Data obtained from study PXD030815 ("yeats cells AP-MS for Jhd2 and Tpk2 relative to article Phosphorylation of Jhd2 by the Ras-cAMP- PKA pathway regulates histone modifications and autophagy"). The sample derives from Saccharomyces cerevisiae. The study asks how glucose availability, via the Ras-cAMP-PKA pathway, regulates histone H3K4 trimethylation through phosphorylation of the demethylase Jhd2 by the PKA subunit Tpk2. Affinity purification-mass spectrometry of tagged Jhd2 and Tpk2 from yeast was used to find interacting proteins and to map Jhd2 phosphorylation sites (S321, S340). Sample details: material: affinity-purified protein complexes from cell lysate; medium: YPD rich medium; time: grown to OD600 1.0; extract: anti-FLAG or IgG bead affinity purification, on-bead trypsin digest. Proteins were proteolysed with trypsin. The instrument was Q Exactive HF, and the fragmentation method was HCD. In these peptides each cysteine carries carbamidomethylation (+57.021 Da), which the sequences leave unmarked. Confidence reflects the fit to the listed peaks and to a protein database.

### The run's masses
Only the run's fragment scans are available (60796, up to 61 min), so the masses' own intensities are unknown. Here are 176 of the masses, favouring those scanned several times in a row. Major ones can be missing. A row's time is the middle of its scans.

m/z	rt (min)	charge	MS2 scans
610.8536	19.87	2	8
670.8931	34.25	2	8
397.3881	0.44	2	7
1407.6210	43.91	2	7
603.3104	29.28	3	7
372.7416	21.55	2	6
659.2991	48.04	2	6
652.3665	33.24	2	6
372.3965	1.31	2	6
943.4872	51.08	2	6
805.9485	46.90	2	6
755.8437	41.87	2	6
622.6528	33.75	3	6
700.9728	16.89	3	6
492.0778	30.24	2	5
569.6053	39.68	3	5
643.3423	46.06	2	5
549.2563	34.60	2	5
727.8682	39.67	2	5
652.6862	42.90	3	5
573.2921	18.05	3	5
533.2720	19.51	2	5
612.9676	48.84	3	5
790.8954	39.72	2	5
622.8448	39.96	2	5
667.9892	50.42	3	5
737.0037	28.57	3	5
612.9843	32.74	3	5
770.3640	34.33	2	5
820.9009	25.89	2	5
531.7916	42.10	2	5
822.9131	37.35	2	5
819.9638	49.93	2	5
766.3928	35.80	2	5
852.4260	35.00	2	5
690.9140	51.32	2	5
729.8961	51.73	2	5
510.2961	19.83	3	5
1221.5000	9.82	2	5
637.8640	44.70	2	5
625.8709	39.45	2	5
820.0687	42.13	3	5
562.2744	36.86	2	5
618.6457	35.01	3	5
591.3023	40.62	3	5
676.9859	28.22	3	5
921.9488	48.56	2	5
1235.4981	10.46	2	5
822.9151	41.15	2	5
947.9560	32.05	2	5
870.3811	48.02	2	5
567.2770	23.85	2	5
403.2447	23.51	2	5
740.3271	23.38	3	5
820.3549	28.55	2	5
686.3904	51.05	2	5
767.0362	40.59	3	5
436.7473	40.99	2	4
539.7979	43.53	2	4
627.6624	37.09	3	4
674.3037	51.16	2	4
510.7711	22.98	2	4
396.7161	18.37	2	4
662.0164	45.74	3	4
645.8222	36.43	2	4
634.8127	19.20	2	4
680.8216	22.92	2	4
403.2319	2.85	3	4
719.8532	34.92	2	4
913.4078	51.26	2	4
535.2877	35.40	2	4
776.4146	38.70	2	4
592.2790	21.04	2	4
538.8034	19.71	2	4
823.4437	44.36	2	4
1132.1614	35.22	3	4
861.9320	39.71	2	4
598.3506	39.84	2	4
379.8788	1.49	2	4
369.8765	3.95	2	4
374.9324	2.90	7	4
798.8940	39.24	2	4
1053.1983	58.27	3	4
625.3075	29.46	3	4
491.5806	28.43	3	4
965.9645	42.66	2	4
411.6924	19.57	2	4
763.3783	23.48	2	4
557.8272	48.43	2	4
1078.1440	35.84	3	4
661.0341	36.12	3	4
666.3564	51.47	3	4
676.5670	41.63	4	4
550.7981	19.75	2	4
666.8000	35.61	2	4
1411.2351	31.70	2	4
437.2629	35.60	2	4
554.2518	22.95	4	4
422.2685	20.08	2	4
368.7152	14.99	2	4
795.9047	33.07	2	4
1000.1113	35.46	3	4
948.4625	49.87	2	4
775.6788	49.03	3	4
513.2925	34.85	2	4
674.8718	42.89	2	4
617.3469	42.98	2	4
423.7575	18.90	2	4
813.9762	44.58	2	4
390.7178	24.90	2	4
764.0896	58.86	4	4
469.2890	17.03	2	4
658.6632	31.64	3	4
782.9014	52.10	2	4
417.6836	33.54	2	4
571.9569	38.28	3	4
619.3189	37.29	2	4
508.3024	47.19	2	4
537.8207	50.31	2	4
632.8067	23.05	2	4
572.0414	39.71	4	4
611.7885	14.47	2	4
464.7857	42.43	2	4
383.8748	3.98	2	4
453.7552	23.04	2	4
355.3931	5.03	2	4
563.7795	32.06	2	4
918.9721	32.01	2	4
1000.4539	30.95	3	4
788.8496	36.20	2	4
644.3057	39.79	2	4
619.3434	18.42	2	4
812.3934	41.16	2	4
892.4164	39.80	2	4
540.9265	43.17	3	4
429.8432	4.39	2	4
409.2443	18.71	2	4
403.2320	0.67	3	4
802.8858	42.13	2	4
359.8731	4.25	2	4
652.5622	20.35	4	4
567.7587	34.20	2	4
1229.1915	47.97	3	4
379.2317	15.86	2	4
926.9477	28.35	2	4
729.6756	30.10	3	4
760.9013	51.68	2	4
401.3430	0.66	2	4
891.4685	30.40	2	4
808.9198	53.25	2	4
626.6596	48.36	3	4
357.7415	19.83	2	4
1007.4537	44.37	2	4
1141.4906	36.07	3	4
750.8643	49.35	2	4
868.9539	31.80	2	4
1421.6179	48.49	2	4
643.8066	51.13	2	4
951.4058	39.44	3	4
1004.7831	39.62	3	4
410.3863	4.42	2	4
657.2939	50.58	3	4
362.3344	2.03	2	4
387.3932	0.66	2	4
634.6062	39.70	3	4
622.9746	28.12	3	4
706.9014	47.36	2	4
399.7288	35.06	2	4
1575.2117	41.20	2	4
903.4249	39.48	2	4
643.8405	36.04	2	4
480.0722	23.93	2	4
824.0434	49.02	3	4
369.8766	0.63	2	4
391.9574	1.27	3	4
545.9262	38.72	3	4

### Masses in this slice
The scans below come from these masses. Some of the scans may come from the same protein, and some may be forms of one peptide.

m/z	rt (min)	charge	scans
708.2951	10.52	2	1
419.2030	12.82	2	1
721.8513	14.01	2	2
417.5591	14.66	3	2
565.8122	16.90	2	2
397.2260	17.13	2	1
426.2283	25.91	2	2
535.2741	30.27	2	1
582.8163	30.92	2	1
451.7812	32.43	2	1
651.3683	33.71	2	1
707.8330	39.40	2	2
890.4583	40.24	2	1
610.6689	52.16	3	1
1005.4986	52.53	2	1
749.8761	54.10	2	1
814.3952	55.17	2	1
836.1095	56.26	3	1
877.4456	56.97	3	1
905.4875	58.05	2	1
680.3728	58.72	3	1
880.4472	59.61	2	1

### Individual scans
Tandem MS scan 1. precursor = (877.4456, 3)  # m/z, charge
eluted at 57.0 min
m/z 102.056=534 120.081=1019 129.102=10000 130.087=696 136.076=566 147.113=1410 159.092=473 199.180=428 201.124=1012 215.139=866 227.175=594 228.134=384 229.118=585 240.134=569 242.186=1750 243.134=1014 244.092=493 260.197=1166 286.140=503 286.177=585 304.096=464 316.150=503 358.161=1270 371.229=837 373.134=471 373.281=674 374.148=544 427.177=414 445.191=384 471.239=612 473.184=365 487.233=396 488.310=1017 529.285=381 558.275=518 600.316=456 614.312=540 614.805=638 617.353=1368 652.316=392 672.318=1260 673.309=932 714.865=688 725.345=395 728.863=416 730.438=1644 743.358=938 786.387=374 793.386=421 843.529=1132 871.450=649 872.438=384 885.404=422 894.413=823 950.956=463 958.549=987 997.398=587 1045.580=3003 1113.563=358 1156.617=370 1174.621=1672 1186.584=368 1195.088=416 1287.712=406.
Fragment annotation:
  102.056 imm E
  129.102 y1-H2O
  130.087 y1-NH3
  147.113 y1
  199.180 int LL-CO
  201.124 int DL-CO
  215.139 int LE-CO
  227.175 int LL
  229.118 int DL
  242.186 b2
  243.134 int LE
  244.092 int EN
  260.197 y2
  316.150 int SDL
  358.161 int LED
  371.229 b3
  373.134 int ENE
  373.281 y3
  445.191 int DLES
  488.310 y4
  600.316 y5-NH3
  614.312 b5
  614.805 b10^2+
  617.353 y5
  672.318 b11^2+
  725.345 b6-H2O
  728.863 b12^2+
  730.438 y6
  743.358 b6
  793.386 b13^2+
  843.529 y7
  871.450 b7
  885.404 b15-H2O^2+
  894.413 b15^2+
  950.956 b16^2+
  958.549 y8
  1045.580 y9
  1156.617 y10-H2O
  1174.621 y10
  1195.088 y20^2+
  1287.712 y11
Peptide: LKENEEKLEDDLESDLLEDIIK
Match probability: 99%
Other candidates: -
Protein: N-terminal acetyltransferase A complex catalytic subunit ARD1 (ARD1, P07347)

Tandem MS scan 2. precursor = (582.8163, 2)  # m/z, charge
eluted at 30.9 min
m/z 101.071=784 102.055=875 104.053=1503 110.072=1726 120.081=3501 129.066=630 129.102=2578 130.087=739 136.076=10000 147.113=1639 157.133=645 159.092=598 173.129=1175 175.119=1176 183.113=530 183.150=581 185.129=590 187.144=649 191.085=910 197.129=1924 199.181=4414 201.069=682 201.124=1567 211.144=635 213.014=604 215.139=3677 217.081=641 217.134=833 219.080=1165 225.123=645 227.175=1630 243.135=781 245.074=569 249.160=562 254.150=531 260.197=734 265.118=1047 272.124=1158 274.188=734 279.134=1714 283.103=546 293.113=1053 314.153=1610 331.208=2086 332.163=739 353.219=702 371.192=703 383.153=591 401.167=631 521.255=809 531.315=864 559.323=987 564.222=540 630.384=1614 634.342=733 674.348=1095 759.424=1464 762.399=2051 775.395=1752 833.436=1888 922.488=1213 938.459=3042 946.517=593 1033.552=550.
Fragment annotation:
  136.076 imm Y
  175.119 y1
  199.181 a2
  227.175 b2
  272.124 int DGV
  274.188 y2
  331.208 y3
  401.167 int DIDG
  559.323 y5
  674.348 y6
  775.395 y7
  938.459 y8
Peptide: LLYTDIDGVR
Match probability: 99%
Other candidates: -
Protein: SED5-binding protein 3 (SFB3, P38810)

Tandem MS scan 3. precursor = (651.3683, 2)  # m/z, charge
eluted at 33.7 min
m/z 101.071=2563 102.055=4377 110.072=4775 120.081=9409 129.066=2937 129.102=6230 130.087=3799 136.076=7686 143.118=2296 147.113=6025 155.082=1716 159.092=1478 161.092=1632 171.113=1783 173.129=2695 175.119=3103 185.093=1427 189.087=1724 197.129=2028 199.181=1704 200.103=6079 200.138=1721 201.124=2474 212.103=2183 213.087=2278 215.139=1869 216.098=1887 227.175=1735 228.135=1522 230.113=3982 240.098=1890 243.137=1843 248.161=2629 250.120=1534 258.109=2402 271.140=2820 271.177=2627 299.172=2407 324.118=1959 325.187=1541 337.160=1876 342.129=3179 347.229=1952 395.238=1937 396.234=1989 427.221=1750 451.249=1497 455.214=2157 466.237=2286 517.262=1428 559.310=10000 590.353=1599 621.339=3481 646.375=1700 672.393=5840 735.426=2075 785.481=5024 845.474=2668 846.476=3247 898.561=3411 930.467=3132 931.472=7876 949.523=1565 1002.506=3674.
Fragment annotation:
  101.071 imm Q
  129.102 y1-H2O
  130.087 y1-NH3
  147.113 y1
  258.109 b3-H2O
  347.229 y3
  517.262 b5
  559.310 y5
  672.393 y6
  785.481 y7
  898.561 y8
Peptide: SSTQLILPDSIK
Match probability: 99%
Other candidates: -
Protein: SED5-binding protein 3 (SFB3, P38810)

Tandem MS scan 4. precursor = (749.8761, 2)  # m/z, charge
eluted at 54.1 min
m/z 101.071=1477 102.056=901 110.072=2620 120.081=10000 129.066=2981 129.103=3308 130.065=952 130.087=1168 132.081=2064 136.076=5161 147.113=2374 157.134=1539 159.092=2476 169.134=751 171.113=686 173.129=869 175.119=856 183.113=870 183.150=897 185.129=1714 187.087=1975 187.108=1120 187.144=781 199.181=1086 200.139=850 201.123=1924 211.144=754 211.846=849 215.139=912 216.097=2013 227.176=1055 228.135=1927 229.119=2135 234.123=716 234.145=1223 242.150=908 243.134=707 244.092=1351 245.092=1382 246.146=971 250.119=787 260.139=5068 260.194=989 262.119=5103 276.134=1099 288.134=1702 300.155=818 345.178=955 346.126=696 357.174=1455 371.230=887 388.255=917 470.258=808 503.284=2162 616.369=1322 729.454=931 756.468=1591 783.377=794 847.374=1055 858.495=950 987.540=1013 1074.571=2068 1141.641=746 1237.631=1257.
Fragment annotation:
  101.071 imm Q
  102.056 imm E
  120.081 imm F
  129.103 y1-H2O
  130.087 y1-NH3
  136.076 imm Y
  147.113 y1
  234.123 a2
  245.092 b2-NH3
  260.194 y2
  262.119 b2
  346.126 int SEE
  371.230 y3-NH3
  388.255 y3
  470.258 int LIDQ
  503.284 y4
  616.369 y5
  729.454 y6
  858.495 y7
  987.540 y8
  1074.571 y9
  1237.631 y10
Peptide: FNYSEELIDQLK
Match probability: 99%
Other candidates: -
Protein: V-type proton ATPase subunit C (VMA5, P31412)

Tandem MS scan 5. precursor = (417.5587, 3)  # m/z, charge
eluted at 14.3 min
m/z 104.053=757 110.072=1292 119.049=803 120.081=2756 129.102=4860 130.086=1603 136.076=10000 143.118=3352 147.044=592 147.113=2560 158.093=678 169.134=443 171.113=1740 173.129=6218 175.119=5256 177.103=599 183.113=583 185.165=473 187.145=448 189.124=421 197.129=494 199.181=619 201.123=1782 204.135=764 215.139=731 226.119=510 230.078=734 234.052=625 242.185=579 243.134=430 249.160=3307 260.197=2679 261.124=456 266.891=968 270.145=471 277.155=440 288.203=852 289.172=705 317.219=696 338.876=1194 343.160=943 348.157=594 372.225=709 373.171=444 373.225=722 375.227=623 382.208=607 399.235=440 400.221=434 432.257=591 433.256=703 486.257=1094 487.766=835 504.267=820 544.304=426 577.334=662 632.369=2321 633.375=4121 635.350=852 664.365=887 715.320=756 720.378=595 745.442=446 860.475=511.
Fragment annotation:
  129.102 y1-H2O
  130.086 y1-NH3
  136.076 imm Y
  147.113 y1
  242.185 y2-H2O
  249.160 a2
  260.197 y2
  277.155 b2
  343.160 int IND
  373.171 int KED
  373.225 y6^2+
  375.227 y3
  486.257 y4-H2O
  487.766 y8^2+
  504.267 y4
  544.304 y9^2+
  632.369 y5
  745.442 y6
  860.475 y7
Peptide: YINDLKEDLK
Match probability: 99%
Other candidates: -
Protein: Nuclear cap-binding protein complex subunit 1 (STO1, P34160)

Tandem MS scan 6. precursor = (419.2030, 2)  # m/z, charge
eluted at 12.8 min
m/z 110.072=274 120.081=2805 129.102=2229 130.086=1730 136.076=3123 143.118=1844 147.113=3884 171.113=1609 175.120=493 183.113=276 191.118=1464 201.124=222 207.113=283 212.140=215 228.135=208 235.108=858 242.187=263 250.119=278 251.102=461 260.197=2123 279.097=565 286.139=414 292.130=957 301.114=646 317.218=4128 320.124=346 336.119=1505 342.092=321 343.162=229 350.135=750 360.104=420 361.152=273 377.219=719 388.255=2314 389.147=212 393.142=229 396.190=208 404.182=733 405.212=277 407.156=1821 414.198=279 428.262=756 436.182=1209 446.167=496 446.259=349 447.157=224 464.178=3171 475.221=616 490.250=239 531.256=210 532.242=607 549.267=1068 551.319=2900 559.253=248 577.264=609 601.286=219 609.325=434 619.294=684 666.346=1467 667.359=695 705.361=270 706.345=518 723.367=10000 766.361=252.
Fragment annotation:
  120.081 imm F
  129.102 y1-H2O
  130.086 y1-NH3
  147.113 y1
  191.118 a2
  242.187 y2-H2O
  260.197 y2
  490.250 y4
  601.286 y5-H2O
  619.294 y5
  766.361 y6
Peptide: AFEDDIK
Match probability: 98%
Other candidates: -
Protein: Nuclear cap-binding protein complex subunit 1 (STO1, P34160)

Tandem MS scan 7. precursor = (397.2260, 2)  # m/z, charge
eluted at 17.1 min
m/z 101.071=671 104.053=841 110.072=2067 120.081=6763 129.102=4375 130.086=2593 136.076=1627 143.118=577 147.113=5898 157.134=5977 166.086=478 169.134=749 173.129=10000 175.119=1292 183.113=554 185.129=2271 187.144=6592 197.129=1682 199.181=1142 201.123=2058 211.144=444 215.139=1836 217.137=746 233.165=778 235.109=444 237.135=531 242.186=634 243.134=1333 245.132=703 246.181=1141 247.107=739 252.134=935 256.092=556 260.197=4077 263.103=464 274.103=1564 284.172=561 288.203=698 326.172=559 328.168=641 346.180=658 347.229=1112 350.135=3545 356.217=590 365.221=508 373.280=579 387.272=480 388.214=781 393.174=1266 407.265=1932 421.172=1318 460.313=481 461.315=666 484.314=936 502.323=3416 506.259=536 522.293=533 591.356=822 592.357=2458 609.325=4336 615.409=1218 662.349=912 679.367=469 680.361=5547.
Fragment annotation:
  120.081 imm F
  129.102 y1-H2O
  130.086 y1-NH3
  147.113 y1
  157.134 a2
  185.129 b2
  242.186 y2-H2O
  256.092 int ASD-H2O
  260.197 y2
  274.103 int ASD
  350.135 int SDF
  407.265 y3
  421.172 int ASDF
  522.293 y4
  609.325 y5
  662.349 y6-H2O
  680.361 y6
Peptide: LASDFLK
Match probability: 99%
Other candidates: -
Protein: SED5-binding protein 3 (SFB3, P38810)

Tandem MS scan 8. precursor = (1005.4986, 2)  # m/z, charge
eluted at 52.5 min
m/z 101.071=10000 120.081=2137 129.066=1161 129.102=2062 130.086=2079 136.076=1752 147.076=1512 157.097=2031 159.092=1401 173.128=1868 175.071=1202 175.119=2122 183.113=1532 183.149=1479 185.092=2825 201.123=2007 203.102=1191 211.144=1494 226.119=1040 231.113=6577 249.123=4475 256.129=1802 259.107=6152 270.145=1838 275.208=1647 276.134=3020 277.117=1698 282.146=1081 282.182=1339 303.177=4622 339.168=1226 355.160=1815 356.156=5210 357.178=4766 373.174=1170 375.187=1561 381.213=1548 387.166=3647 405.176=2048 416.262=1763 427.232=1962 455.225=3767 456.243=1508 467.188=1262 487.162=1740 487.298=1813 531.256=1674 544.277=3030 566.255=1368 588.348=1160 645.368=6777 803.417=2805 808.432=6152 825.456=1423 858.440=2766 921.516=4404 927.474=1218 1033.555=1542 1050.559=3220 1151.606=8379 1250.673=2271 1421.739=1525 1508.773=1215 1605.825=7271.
Fragment annotation:
  101.071 imm Q
  120.081 imm F
  129.066 int GA
  136.076 imm Y
  157.097 int PS-CO
  173.128 int VT-CO
  175.119 y1
  183.113 int VT-H2O
  185.092 int PS
  201.123 int VT
  226.119 int QP
  249.123 a2
  259.107 b2-H2O
  276.134 int FQ
  277.117 b2
  303.177 y3
  356.156 int PSGN
  387.166 b3-H2O
  405.176 b3
  416.262 y4
  455.225 int PSGNV
  487.298 y5
  588.348 y6
  645.368 y7
  803.417 y16^2+
  808.432 y8
  858.440 y17-H2O^2+
  921.516 y9
  1050.559 y10
  1151.606 y11
  1250.673 y12
  1421.739 y14
  1508.773 y15
  1605.825 y16
Peptide: EFQPSGNVTELYGTAIGAR
Match probability: 99%
Other candidates: -
Protein: Proteasome subunit alpha type-6 (PRE5, P40302)

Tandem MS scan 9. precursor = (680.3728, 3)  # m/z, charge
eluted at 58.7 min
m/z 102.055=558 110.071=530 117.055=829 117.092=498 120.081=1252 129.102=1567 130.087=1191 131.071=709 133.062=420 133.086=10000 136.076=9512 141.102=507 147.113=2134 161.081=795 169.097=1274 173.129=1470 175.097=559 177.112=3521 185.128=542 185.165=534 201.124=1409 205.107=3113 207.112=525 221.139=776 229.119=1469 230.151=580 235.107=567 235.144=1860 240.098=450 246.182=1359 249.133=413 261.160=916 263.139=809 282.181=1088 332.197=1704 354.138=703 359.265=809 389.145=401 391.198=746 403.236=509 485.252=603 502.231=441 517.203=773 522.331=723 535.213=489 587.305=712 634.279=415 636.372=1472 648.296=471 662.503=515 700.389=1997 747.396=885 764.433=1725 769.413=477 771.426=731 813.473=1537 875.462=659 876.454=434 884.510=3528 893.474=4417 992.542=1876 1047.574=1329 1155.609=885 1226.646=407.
Fragment annotation:
  102.055 imm E
  129.102 y1-H2O
  130.087 y1-NH3
  136.076 imm Y
  147.113 y1
  185.128 int LA
  201.124 int VE-CO
  207.112 int AY-CO
  229.119 int VE
  230.151 b2
  235.107 int AY
  235.144 int YV-CO
  246.182 y2
  263.139 int YV
  359.265 y3
  391.198 int NYL
  522.331 y4
  535.213 int EQNY
  587.305 b5
  636.372 y5
  700.389 b6
  764.433 y6
  813.473 b7
  875.462 y7-H2O
  876.454 y7-NH3
  884.510 b8
  893.474 y7
  992.542 y8
  1047.574 b9
  1155.609 y9
  1226.646 y10
Peptide: TKVEELLAYVEQNYLVK
Match probability: 99%
Other candidates: -
Protein: Nuclear cap-binding protein complex subunit 1 (STO1, P34160)

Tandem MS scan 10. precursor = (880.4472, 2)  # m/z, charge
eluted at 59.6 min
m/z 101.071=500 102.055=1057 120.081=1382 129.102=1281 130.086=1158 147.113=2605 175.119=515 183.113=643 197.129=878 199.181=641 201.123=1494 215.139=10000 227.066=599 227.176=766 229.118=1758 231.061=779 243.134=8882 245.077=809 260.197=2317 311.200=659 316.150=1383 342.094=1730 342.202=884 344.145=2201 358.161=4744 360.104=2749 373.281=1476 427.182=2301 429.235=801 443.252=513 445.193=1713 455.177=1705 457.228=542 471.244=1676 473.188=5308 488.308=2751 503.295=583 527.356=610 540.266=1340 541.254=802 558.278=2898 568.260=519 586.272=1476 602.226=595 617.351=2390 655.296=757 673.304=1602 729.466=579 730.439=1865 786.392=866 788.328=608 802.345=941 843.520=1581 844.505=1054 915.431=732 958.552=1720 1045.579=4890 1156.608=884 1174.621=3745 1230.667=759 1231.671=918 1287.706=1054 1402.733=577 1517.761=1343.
Relative to scan 1, the neutral mass is about 870.44 Da lighter. The peaks in common include that scan's y4, y5, y6, y7, y8, y9, y10 and y11.
Fragment annotation:
  102.055 imm E
  129.102 y1-H2O
  130.086 y1-NH3
  147.113 y1
  199.181 int LL-CO
  201.123 int DL-CO
  215.139 a2
  227.066 int ED-H2O
  227.176 int LL
  229.118 int DL
  231.061 int DD
  243.134 b2
  245.077 int ED
  260.197 y2
  316.150 int SDL
  342.094 int EDD-H2O
  342.202 int DLL
  344.145 int DDL
  358.161 b3
  360.104 int EDD
  373.281 y3
  429.235 int SDLL
  445.193 a4
  455.177 b4-H2O
  471.244 int DLLE
  473.188 b4
  488.308 y4
  558.278 a5
  568.260 b5-H2O
  586.272 b5
  617.351 y5
  730.439 y6
  802.345 b7
  843.520 y7
  958.552 y8
  1045.579 y9
  1156.608 y10-H2O
  1174.621 y10
  1287.706 y11
  1402.733 y12
  1517.761 y13
Peptide: LEDDLESDLLEDIIK
Match probability: 99%
Other candidates: -
Protein: N-terminal acetyltransferase A complex catalytic subunit ARD1 (ARD1, P07347)

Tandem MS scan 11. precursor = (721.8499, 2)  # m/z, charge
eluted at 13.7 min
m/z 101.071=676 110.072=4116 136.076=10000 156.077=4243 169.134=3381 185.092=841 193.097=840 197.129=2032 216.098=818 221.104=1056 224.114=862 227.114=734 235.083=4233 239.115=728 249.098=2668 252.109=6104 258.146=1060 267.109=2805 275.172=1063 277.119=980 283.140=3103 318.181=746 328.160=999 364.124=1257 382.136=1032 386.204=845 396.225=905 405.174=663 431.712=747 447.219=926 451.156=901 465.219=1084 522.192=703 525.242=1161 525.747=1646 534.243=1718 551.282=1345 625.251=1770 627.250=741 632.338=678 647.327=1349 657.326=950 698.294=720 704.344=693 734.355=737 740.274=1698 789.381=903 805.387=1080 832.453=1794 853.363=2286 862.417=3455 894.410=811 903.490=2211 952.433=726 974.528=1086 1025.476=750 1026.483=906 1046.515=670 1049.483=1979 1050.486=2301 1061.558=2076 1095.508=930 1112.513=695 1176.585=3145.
Fragment annotation:
  101.071 imm Q
  110.072 imm H
  239.115 a2
  249.098 b2-H2O
  267.109 b2
  364.124 b3-H2O
  382.136 b3
  451.156 b4-H2O
  522.192 b5-H2O
  632.338 y5
  657.326 y12^2+
  832.453 y7
  903.490 y8
  974.528 y9
  1061.558 y10
  1176.585 y11
Peptide: EHDSAASLEQSLR
Match probability: 99%
Other candidates: -
Protein: V-type proton ATPase subunit C (VMA5, P31412)

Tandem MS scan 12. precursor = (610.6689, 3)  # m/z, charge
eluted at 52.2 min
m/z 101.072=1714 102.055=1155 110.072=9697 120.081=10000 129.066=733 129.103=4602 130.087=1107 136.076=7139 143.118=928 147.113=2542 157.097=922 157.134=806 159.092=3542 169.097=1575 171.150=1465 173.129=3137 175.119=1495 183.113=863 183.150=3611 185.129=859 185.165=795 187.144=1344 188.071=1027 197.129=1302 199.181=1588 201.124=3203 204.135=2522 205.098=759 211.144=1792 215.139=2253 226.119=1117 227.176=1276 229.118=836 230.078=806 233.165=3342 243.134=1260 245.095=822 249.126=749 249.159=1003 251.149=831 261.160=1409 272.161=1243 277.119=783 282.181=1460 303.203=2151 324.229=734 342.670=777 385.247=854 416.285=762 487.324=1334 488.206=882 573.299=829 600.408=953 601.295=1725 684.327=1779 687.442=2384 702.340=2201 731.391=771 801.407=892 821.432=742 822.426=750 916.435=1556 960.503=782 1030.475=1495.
Fragment annotation:
  102.055 imm E
  129.103 y1-H2O
  130.087 y1-NH3
  147.113 y1
  204.135 y2
  272.161 int SIA
  303.203 y3
  342.670 b6-H2O^2+
  385.247 int LSIA
  416.285 y4
  487.324 y5
  488.206 b4
  573.299 a5
  600.408 y6
  601.295 b5
  684.327 b6-H2O
  687.442 y7
  702.340 b6
  801.407 b7
  916.435 b8
  1030.475 b9
Peptide: RDESLTVDNLSIAIVGK
Match probability: 99%
Other candidates: -
Protein: Proteasome subunit alpha type-6 (PRE5, P40302)

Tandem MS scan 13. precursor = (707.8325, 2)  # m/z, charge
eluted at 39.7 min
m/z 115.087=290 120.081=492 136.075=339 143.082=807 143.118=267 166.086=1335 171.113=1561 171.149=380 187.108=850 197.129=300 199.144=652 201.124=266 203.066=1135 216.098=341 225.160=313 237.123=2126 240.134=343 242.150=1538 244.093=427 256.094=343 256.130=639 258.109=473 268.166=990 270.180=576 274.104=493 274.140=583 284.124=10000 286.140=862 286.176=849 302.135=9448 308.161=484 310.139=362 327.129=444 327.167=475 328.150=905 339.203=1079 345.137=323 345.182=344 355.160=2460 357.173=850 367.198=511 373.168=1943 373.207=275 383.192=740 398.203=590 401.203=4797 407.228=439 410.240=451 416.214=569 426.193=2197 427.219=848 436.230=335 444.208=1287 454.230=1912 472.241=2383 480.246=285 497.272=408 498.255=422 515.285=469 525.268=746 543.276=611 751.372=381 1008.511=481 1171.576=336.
Fragment annotation:
  120.081 imm F
  136.075 imm Y
  216.098 a2
  244.093 b2
  436.230 y3
  751.372 y6
  1008.511 y9
  1171.576 y10
Peptide: NEYGSIISDFNR
Match probability: 90%
Other candidates: -
Protein: Nuclear cap-binding protein complex subunit 1 (STO1, P34160)

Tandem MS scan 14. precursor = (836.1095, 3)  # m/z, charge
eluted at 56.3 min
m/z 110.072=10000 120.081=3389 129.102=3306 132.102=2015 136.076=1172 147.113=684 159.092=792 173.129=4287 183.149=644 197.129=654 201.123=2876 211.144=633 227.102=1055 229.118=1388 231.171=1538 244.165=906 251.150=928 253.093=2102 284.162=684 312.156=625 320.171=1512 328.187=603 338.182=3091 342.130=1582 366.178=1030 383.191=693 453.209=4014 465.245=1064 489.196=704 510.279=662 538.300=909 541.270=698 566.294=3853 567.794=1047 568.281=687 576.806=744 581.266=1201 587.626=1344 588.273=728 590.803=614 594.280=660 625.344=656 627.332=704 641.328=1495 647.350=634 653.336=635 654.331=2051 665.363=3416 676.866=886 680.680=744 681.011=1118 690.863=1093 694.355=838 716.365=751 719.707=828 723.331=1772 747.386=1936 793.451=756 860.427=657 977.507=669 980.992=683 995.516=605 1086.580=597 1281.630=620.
Fragment annotation:
  110.072 imm H
  120.081 imm F
  132.102 y1
  173.129 a2
  201.123 b2
  227.102 int PE
  229.118 int DI
  231.171 y2
  251.150 int LH
  253.093 int HD
  320.171 b3-H2O
  328.187 int DIV
  338.182 b3
  342.130 int PED
  366.178 int LHD
  453.209 b4
  465.245 int HDIV
  489.196 int PEDF
  510.279 b9^2+
  538.300 a5
  566.294 b5
  567.794 b10^2+
  641.328 b11^2+
  647.350 b6-H2O
  665.363 b6
  690.863 b12^2+
  793.451 b7
  980.992 b17^2+
  995.516 y9-H2O
Peptide: SLHDIVKPEDFVLNSEHLTTVL
Match probability: 99%
Other candidates: -
Protein: V-type proton ATPase subunit C (VMA5, P31412)

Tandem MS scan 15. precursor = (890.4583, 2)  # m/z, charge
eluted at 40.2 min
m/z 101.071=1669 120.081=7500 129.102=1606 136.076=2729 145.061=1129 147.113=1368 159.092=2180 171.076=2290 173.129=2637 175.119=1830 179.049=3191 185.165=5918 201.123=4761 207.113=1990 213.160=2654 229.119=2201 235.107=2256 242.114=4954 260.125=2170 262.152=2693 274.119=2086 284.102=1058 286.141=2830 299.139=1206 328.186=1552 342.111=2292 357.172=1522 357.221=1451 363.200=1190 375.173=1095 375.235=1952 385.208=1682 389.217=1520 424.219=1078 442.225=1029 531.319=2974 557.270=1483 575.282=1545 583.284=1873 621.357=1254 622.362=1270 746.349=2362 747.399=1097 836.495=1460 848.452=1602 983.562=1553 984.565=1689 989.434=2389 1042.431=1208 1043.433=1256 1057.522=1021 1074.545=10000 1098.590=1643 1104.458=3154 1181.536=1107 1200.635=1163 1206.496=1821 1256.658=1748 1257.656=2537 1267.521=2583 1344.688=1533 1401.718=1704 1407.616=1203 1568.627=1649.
Fragment annotation:
  101.071 imm Q
  120.081 imm F
  129.102 y1-H2O
  147.113 y1
  173.129 a2
  201.123 b2
  242.114 int TGT-H2O
  260.125 int TGT
  389.217 y3
  575.282 b6-H2O
  747.399 y7
  848.452 y8
  1057.522 y10-NH3
  1074.545 y10
Peptide: SLFSGTLPETGTSINQK
Match probability: 90%
Other candidates: -
Protein: SED5-binding protein 3 (SFB3, P38810)

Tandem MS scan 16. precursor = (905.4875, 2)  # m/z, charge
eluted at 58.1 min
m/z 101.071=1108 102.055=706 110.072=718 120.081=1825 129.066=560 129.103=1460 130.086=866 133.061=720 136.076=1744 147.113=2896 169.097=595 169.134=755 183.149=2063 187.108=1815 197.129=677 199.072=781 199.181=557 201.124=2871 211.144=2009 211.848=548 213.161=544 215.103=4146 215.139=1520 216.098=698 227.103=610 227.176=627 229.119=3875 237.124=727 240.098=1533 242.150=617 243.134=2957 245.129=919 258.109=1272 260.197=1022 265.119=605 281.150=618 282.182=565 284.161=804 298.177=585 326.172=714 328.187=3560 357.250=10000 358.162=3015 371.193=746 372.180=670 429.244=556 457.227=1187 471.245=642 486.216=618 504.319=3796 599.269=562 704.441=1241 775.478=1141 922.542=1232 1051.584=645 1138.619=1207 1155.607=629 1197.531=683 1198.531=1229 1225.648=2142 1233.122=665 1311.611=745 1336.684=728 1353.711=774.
Relative to scan 9, the neutral mass is about 229.14 Da lighter. Recurring here: scan 9's y1 and y9. Moved by the same mass: that scan's b5 to 358.162 (b3 here), b6 to 471.245 (b4 here).
Fragment annotation:
  101.071 imm Q
  102.055 imm E
  129.103 y1-H2O
  130.086 y1-NH3
  136.076 imm Y
  147.113 y1
  201.124 a2
  229.119 b2
  358.162 b3
  471.245 b4
  504.319 y4-H2O
  1155.607 y9
Peptide: VEELLAYVEQNYLVK
Match probability: 90%
Other candidates: -
Protein: Nuclear cap-binding protein complex subunit 1 (STO1, P34160)

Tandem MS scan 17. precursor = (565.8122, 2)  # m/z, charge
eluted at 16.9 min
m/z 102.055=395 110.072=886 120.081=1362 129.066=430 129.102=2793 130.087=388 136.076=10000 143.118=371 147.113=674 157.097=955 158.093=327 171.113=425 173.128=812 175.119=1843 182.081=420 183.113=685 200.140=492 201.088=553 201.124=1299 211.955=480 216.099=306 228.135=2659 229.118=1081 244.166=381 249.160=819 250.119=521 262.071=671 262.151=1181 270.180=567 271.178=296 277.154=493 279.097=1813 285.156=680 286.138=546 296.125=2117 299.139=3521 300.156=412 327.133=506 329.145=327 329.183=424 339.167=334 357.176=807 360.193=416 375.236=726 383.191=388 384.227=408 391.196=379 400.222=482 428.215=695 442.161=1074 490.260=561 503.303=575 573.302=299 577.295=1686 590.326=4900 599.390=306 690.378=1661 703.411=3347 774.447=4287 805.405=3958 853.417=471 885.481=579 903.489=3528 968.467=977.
Fragment annotation:
  102.055 imm E
  129.066 b2
  158.093 y1-NH3
  175.119 y1
  200.140 a3
  228.135 b3
  271.178 y2-NH3
  286.138 int GVE
  300.156 int VEA
  329.183 a4
  339.167 b4-H2O
  357.176 b4
  375.236 y3
  400.222 a5
  428.215 b5
  573.302 y5-NH3
  590.326 y5
  703.411 y6
  774.447 y7
  885.481 y8-H2O
  903.489 y8
Peptide: AGVEAISQSLR
Match probability: 99%
Other candidates: -
Protein: Proteasome subunit alpha type-6 (PRE5, P40302)

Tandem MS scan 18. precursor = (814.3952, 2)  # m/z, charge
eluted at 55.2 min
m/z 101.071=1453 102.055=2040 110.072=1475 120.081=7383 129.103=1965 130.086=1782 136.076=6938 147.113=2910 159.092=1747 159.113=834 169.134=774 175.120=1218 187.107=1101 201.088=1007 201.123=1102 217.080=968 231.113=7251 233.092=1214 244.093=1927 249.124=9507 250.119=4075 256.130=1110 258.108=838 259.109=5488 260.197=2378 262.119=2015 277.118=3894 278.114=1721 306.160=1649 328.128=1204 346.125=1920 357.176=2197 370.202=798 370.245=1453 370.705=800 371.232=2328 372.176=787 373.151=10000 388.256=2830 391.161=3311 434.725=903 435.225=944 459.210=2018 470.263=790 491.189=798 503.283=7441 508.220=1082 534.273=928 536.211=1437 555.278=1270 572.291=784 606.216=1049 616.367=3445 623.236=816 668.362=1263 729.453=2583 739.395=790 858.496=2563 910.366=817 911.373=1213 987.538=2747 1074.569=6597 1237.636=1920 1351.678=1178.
Compared with scan 4, this peptide measures about 129.04 Da heavier. Shared peaks include scan 4's y3, y4, y5, y6, y7, y8, y9 and y10. Moved by the same mass: that scan's b2 to 391.161 (b3 here).
Fragment annotation:
  101.071 imm Q
  102.055 a1
  120.081 imm F
  129.103 y1-H2O
  130.086 y1-NH3
  136.076 imm Y
  147.113 y1
  217.080 int SE
  244.093 int DQ
  249.124 a2
  250.119 int NY-CO
  259.109 b2-H2O
  260.197 y2
  262.119 int FN
  277.118 b2
  278.114 int NY
  346.125 int SEE
  357.176 int IDQ
  370.245 y3-H2O
  371.232 y3-NH3
  372.176 int EEL
  373.151 b3-H2O
  388.256 y3
  391.161 b3
  459.210 int SEEL
  470.263 int LIDQ
  503.283 y4
  536.211 b4-H2O
  616.367 y5
  729.453 y6
  858.496 y7
  987.538 y8
  1074.569 y9
  1237.636 y10
  1351.678 y11
Peptide: EFNYSEELIDQLK
Match probability: 99%
Other candidates: -
Protein: V-type proton ATPase subunit C (VMA5, P31412)

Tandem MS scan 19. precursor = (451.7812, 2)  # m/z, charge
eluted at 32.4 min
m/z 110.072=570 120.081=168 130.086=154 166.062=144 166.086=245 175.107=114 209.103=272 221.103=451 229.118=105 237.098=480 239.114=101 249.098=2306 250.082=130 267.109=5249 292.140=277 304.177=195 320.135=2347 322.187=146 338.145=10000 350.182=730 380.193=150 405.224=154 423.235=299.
Fragment annotation:
  130.086 y1-NH3
  175.107 a2
Peptide: TTLDVLLK
Match probability: 50%
Other candidates: -
Protein: SED5-binding protein 3 (SFB3, P38810), if the peptide is right

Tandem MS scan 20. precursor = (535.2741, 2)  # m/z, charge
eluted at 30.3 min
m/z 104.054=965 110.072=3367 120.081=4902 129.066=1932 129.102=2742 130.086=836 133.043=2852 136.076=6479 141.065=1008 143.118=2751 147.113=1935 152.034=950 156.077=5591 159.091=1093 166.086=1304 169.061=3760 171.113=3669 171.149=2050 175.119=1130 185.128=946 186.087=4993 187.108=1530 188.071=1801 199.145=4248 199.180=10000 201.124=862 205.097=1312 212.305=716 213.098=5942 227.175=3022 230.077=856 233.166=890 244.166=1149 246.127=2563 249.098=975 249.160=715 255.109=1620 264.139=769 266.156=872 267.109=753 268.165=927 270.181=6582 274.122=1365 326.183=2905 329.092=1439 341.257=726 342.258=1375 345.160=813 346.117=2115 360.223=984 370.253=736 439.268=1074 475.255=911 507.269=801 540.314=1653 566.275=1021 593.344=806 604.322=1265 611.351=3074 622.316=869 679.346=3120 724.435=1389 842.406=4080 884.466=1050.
Fragment annotation: none
Peptide: unknown

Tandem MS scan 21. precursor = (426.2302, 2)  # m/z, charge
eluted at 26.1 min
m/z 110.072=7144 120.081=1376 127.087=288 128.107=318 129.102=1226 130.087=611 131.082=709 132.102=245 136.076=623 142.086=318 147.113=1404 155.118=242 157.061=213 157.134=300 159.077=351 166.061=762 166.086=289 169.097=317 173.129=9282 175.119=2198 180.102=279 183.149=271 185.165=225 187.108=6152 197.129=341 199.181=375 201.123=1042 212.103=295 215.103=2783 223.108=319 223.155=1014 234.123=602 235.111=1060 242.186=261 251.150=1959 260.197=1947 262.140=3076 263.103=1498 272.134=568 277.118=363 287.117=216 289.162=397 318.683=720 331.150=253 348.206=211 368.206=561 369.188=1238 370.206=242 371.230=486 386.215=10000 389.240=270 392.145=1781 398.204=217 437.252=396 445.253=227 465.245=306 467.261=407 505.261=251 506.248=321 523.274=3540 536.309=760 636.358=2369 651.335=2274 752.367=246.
Fragment annotation:
  120.081 imm F
  129.102 y1-H2O
  130.087 y1-NH3
  147.113 y1
  173.129 a2
  201.123 b2
  242.186 y2-H2O
  260.197 y2
  371.230 y3-H2O
  389.240 y3
  392.145 int DFE
  536.309 y4
  651.335 y5
Peptide: SLDFELK
Match probability: 90%
Other candidates: -
Protein: Nuclear cap-binding protein complex subunit 1 (STO1, P34160)

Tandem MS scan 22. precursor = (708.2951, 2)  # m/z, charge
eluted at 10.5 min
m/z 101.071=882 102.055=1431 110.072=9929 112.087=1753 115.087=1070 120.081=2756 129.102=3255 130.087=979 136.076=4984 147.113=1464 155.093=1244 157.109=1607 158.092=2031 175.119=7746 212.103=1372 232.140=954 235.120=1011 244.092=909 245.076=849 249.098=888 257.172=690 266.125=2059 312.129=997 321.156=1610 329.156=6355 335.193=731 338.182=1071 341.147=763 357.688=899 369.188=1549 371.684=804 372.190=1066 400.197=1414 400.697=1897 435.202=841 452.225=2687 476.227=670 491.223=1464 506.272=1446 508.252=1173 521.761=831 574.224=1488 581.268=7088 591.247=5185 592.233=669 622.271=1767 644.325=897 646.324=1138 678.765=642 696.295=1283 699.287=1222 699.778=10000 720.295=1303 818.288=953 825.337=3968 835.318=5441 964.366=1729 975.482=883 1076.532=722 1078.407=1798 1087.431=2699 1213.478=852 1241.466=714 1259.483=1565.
Fragment annotation:
  102.055 imm E
  112.087 imm R-NH3
  120.081 imm F
  136.076 imm Y
  157.109 y1-H2O
  158.092 y1-NH3
  175.119 y1
  244.092 int EN
  245.076 int DE
  312.129 b3-NH3
  321.156 y2-NH3
  329.156 b3
  338.182 y2
  435.202 y3-NH3
  452.225 y3
  476.227 b4
  574.224 b5-NH3
  581.268 y4
  591.247 b5
  696.295 y5
  699.287 precursor-H2O^2+
  699.778 precursor-NH3^2+
  720.295 b6
  818.288 b7-NH3
  825.337 y6
  835.318 b7
  964.366 b8
  1078.407 b9
  1087.431 y8
  1213.478 a10
  1241.466 b10
  1259.483 y10
Peptide: RGDFDEDENYR
Match probability: 99%
Other candidates: -
Protein: Nuclear cap-binding protein complex subunit 1 (STO1, P34160)

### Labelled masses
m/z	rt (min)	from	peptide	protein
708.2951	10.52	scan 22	RGDFDEDENYR	STO1
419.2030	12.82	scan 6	AFEDDIK	STO1
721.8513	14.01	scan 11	EHDSAASLEQSLR	VMA5
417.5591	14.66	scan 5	YINDLKEDLK	STO1
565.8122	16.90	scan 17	AGVEAISQSLR	PRE5
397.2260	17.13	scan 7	LASDFLK	SFB3
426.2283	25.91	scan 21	SLDFELK	STO1
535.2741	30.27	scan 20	unknown	-
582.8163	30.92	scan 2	LLYTDIDGVR	SFB3
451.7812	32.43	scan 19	TTLDVLLK (uncertain)	SFB3, if the peptide is right
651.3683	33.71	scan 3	SSTQLILPDSIK	SFB3
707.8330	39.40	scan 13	NEYGSIISDFNR	STO1
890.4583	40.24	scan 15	SLFSGTLPETGTSINQK	SFB3
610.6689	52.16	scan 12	RDESLTVDNLSIAIVGK	PRE5
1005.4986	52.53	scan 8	EFQPSGNVTELYGTAIGAR	PRE5
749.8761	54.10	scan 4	FNYSEELIDQLK	VMA5
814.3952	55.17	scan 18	EFNYSEELIDQLK	VMA5
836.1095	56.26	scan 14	SLHDIVKPEDFVLNSEHLTTVL	VMA5
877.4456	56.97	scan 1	LKENEEKLEDDLESDLLEDIIK	ARD1
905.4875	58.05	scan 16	VEELLAYVEQNYLVK	STO1
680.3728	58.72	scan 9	TKVEELLAYVEQNYLVK	STO1
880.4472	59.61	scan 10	LEDDLESDLLEDIIK	ARD1

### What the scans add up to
- Scans 1 and 10: 2 peptides of N-terminal acetyltransferase A complex catalytic subunit ARD1 (ARD1, P07347). These scans cover residues 209-230 of its 238 residues.
- Scans 2, 3, 7 and 15: 4 peptides of SED5-binding protein 3 (SFB3, P38810). These scans cover residues 472-478, 600-609, 679-690 and 824-840 of its 929 residues. Scan 19 may belong here too.
- Scans 4, 11, 14 and 18: 4 peptides of V-type proton ATPase subunit C (VMA5, P31412). These scans cover residues 174-195, 259-271 and 273-285 of its 392 residues.
- Scans 5, 6, 9, 13, 16, 21 and 22: 7 peptides of Nuclear cap-binding protein complex subunit 1 (STO1, P34160). These scans cover residues 7-17, 52-58, 218-234, 471-477, 622-633 and 657-666 of its 861 residues.
- Scans 8, 12 and 17: 3 peptides of Proteasome subunit alpha type-6 (PRE5, P40302). These scans cover residues 146-164 and 192-218 of its 234 residues.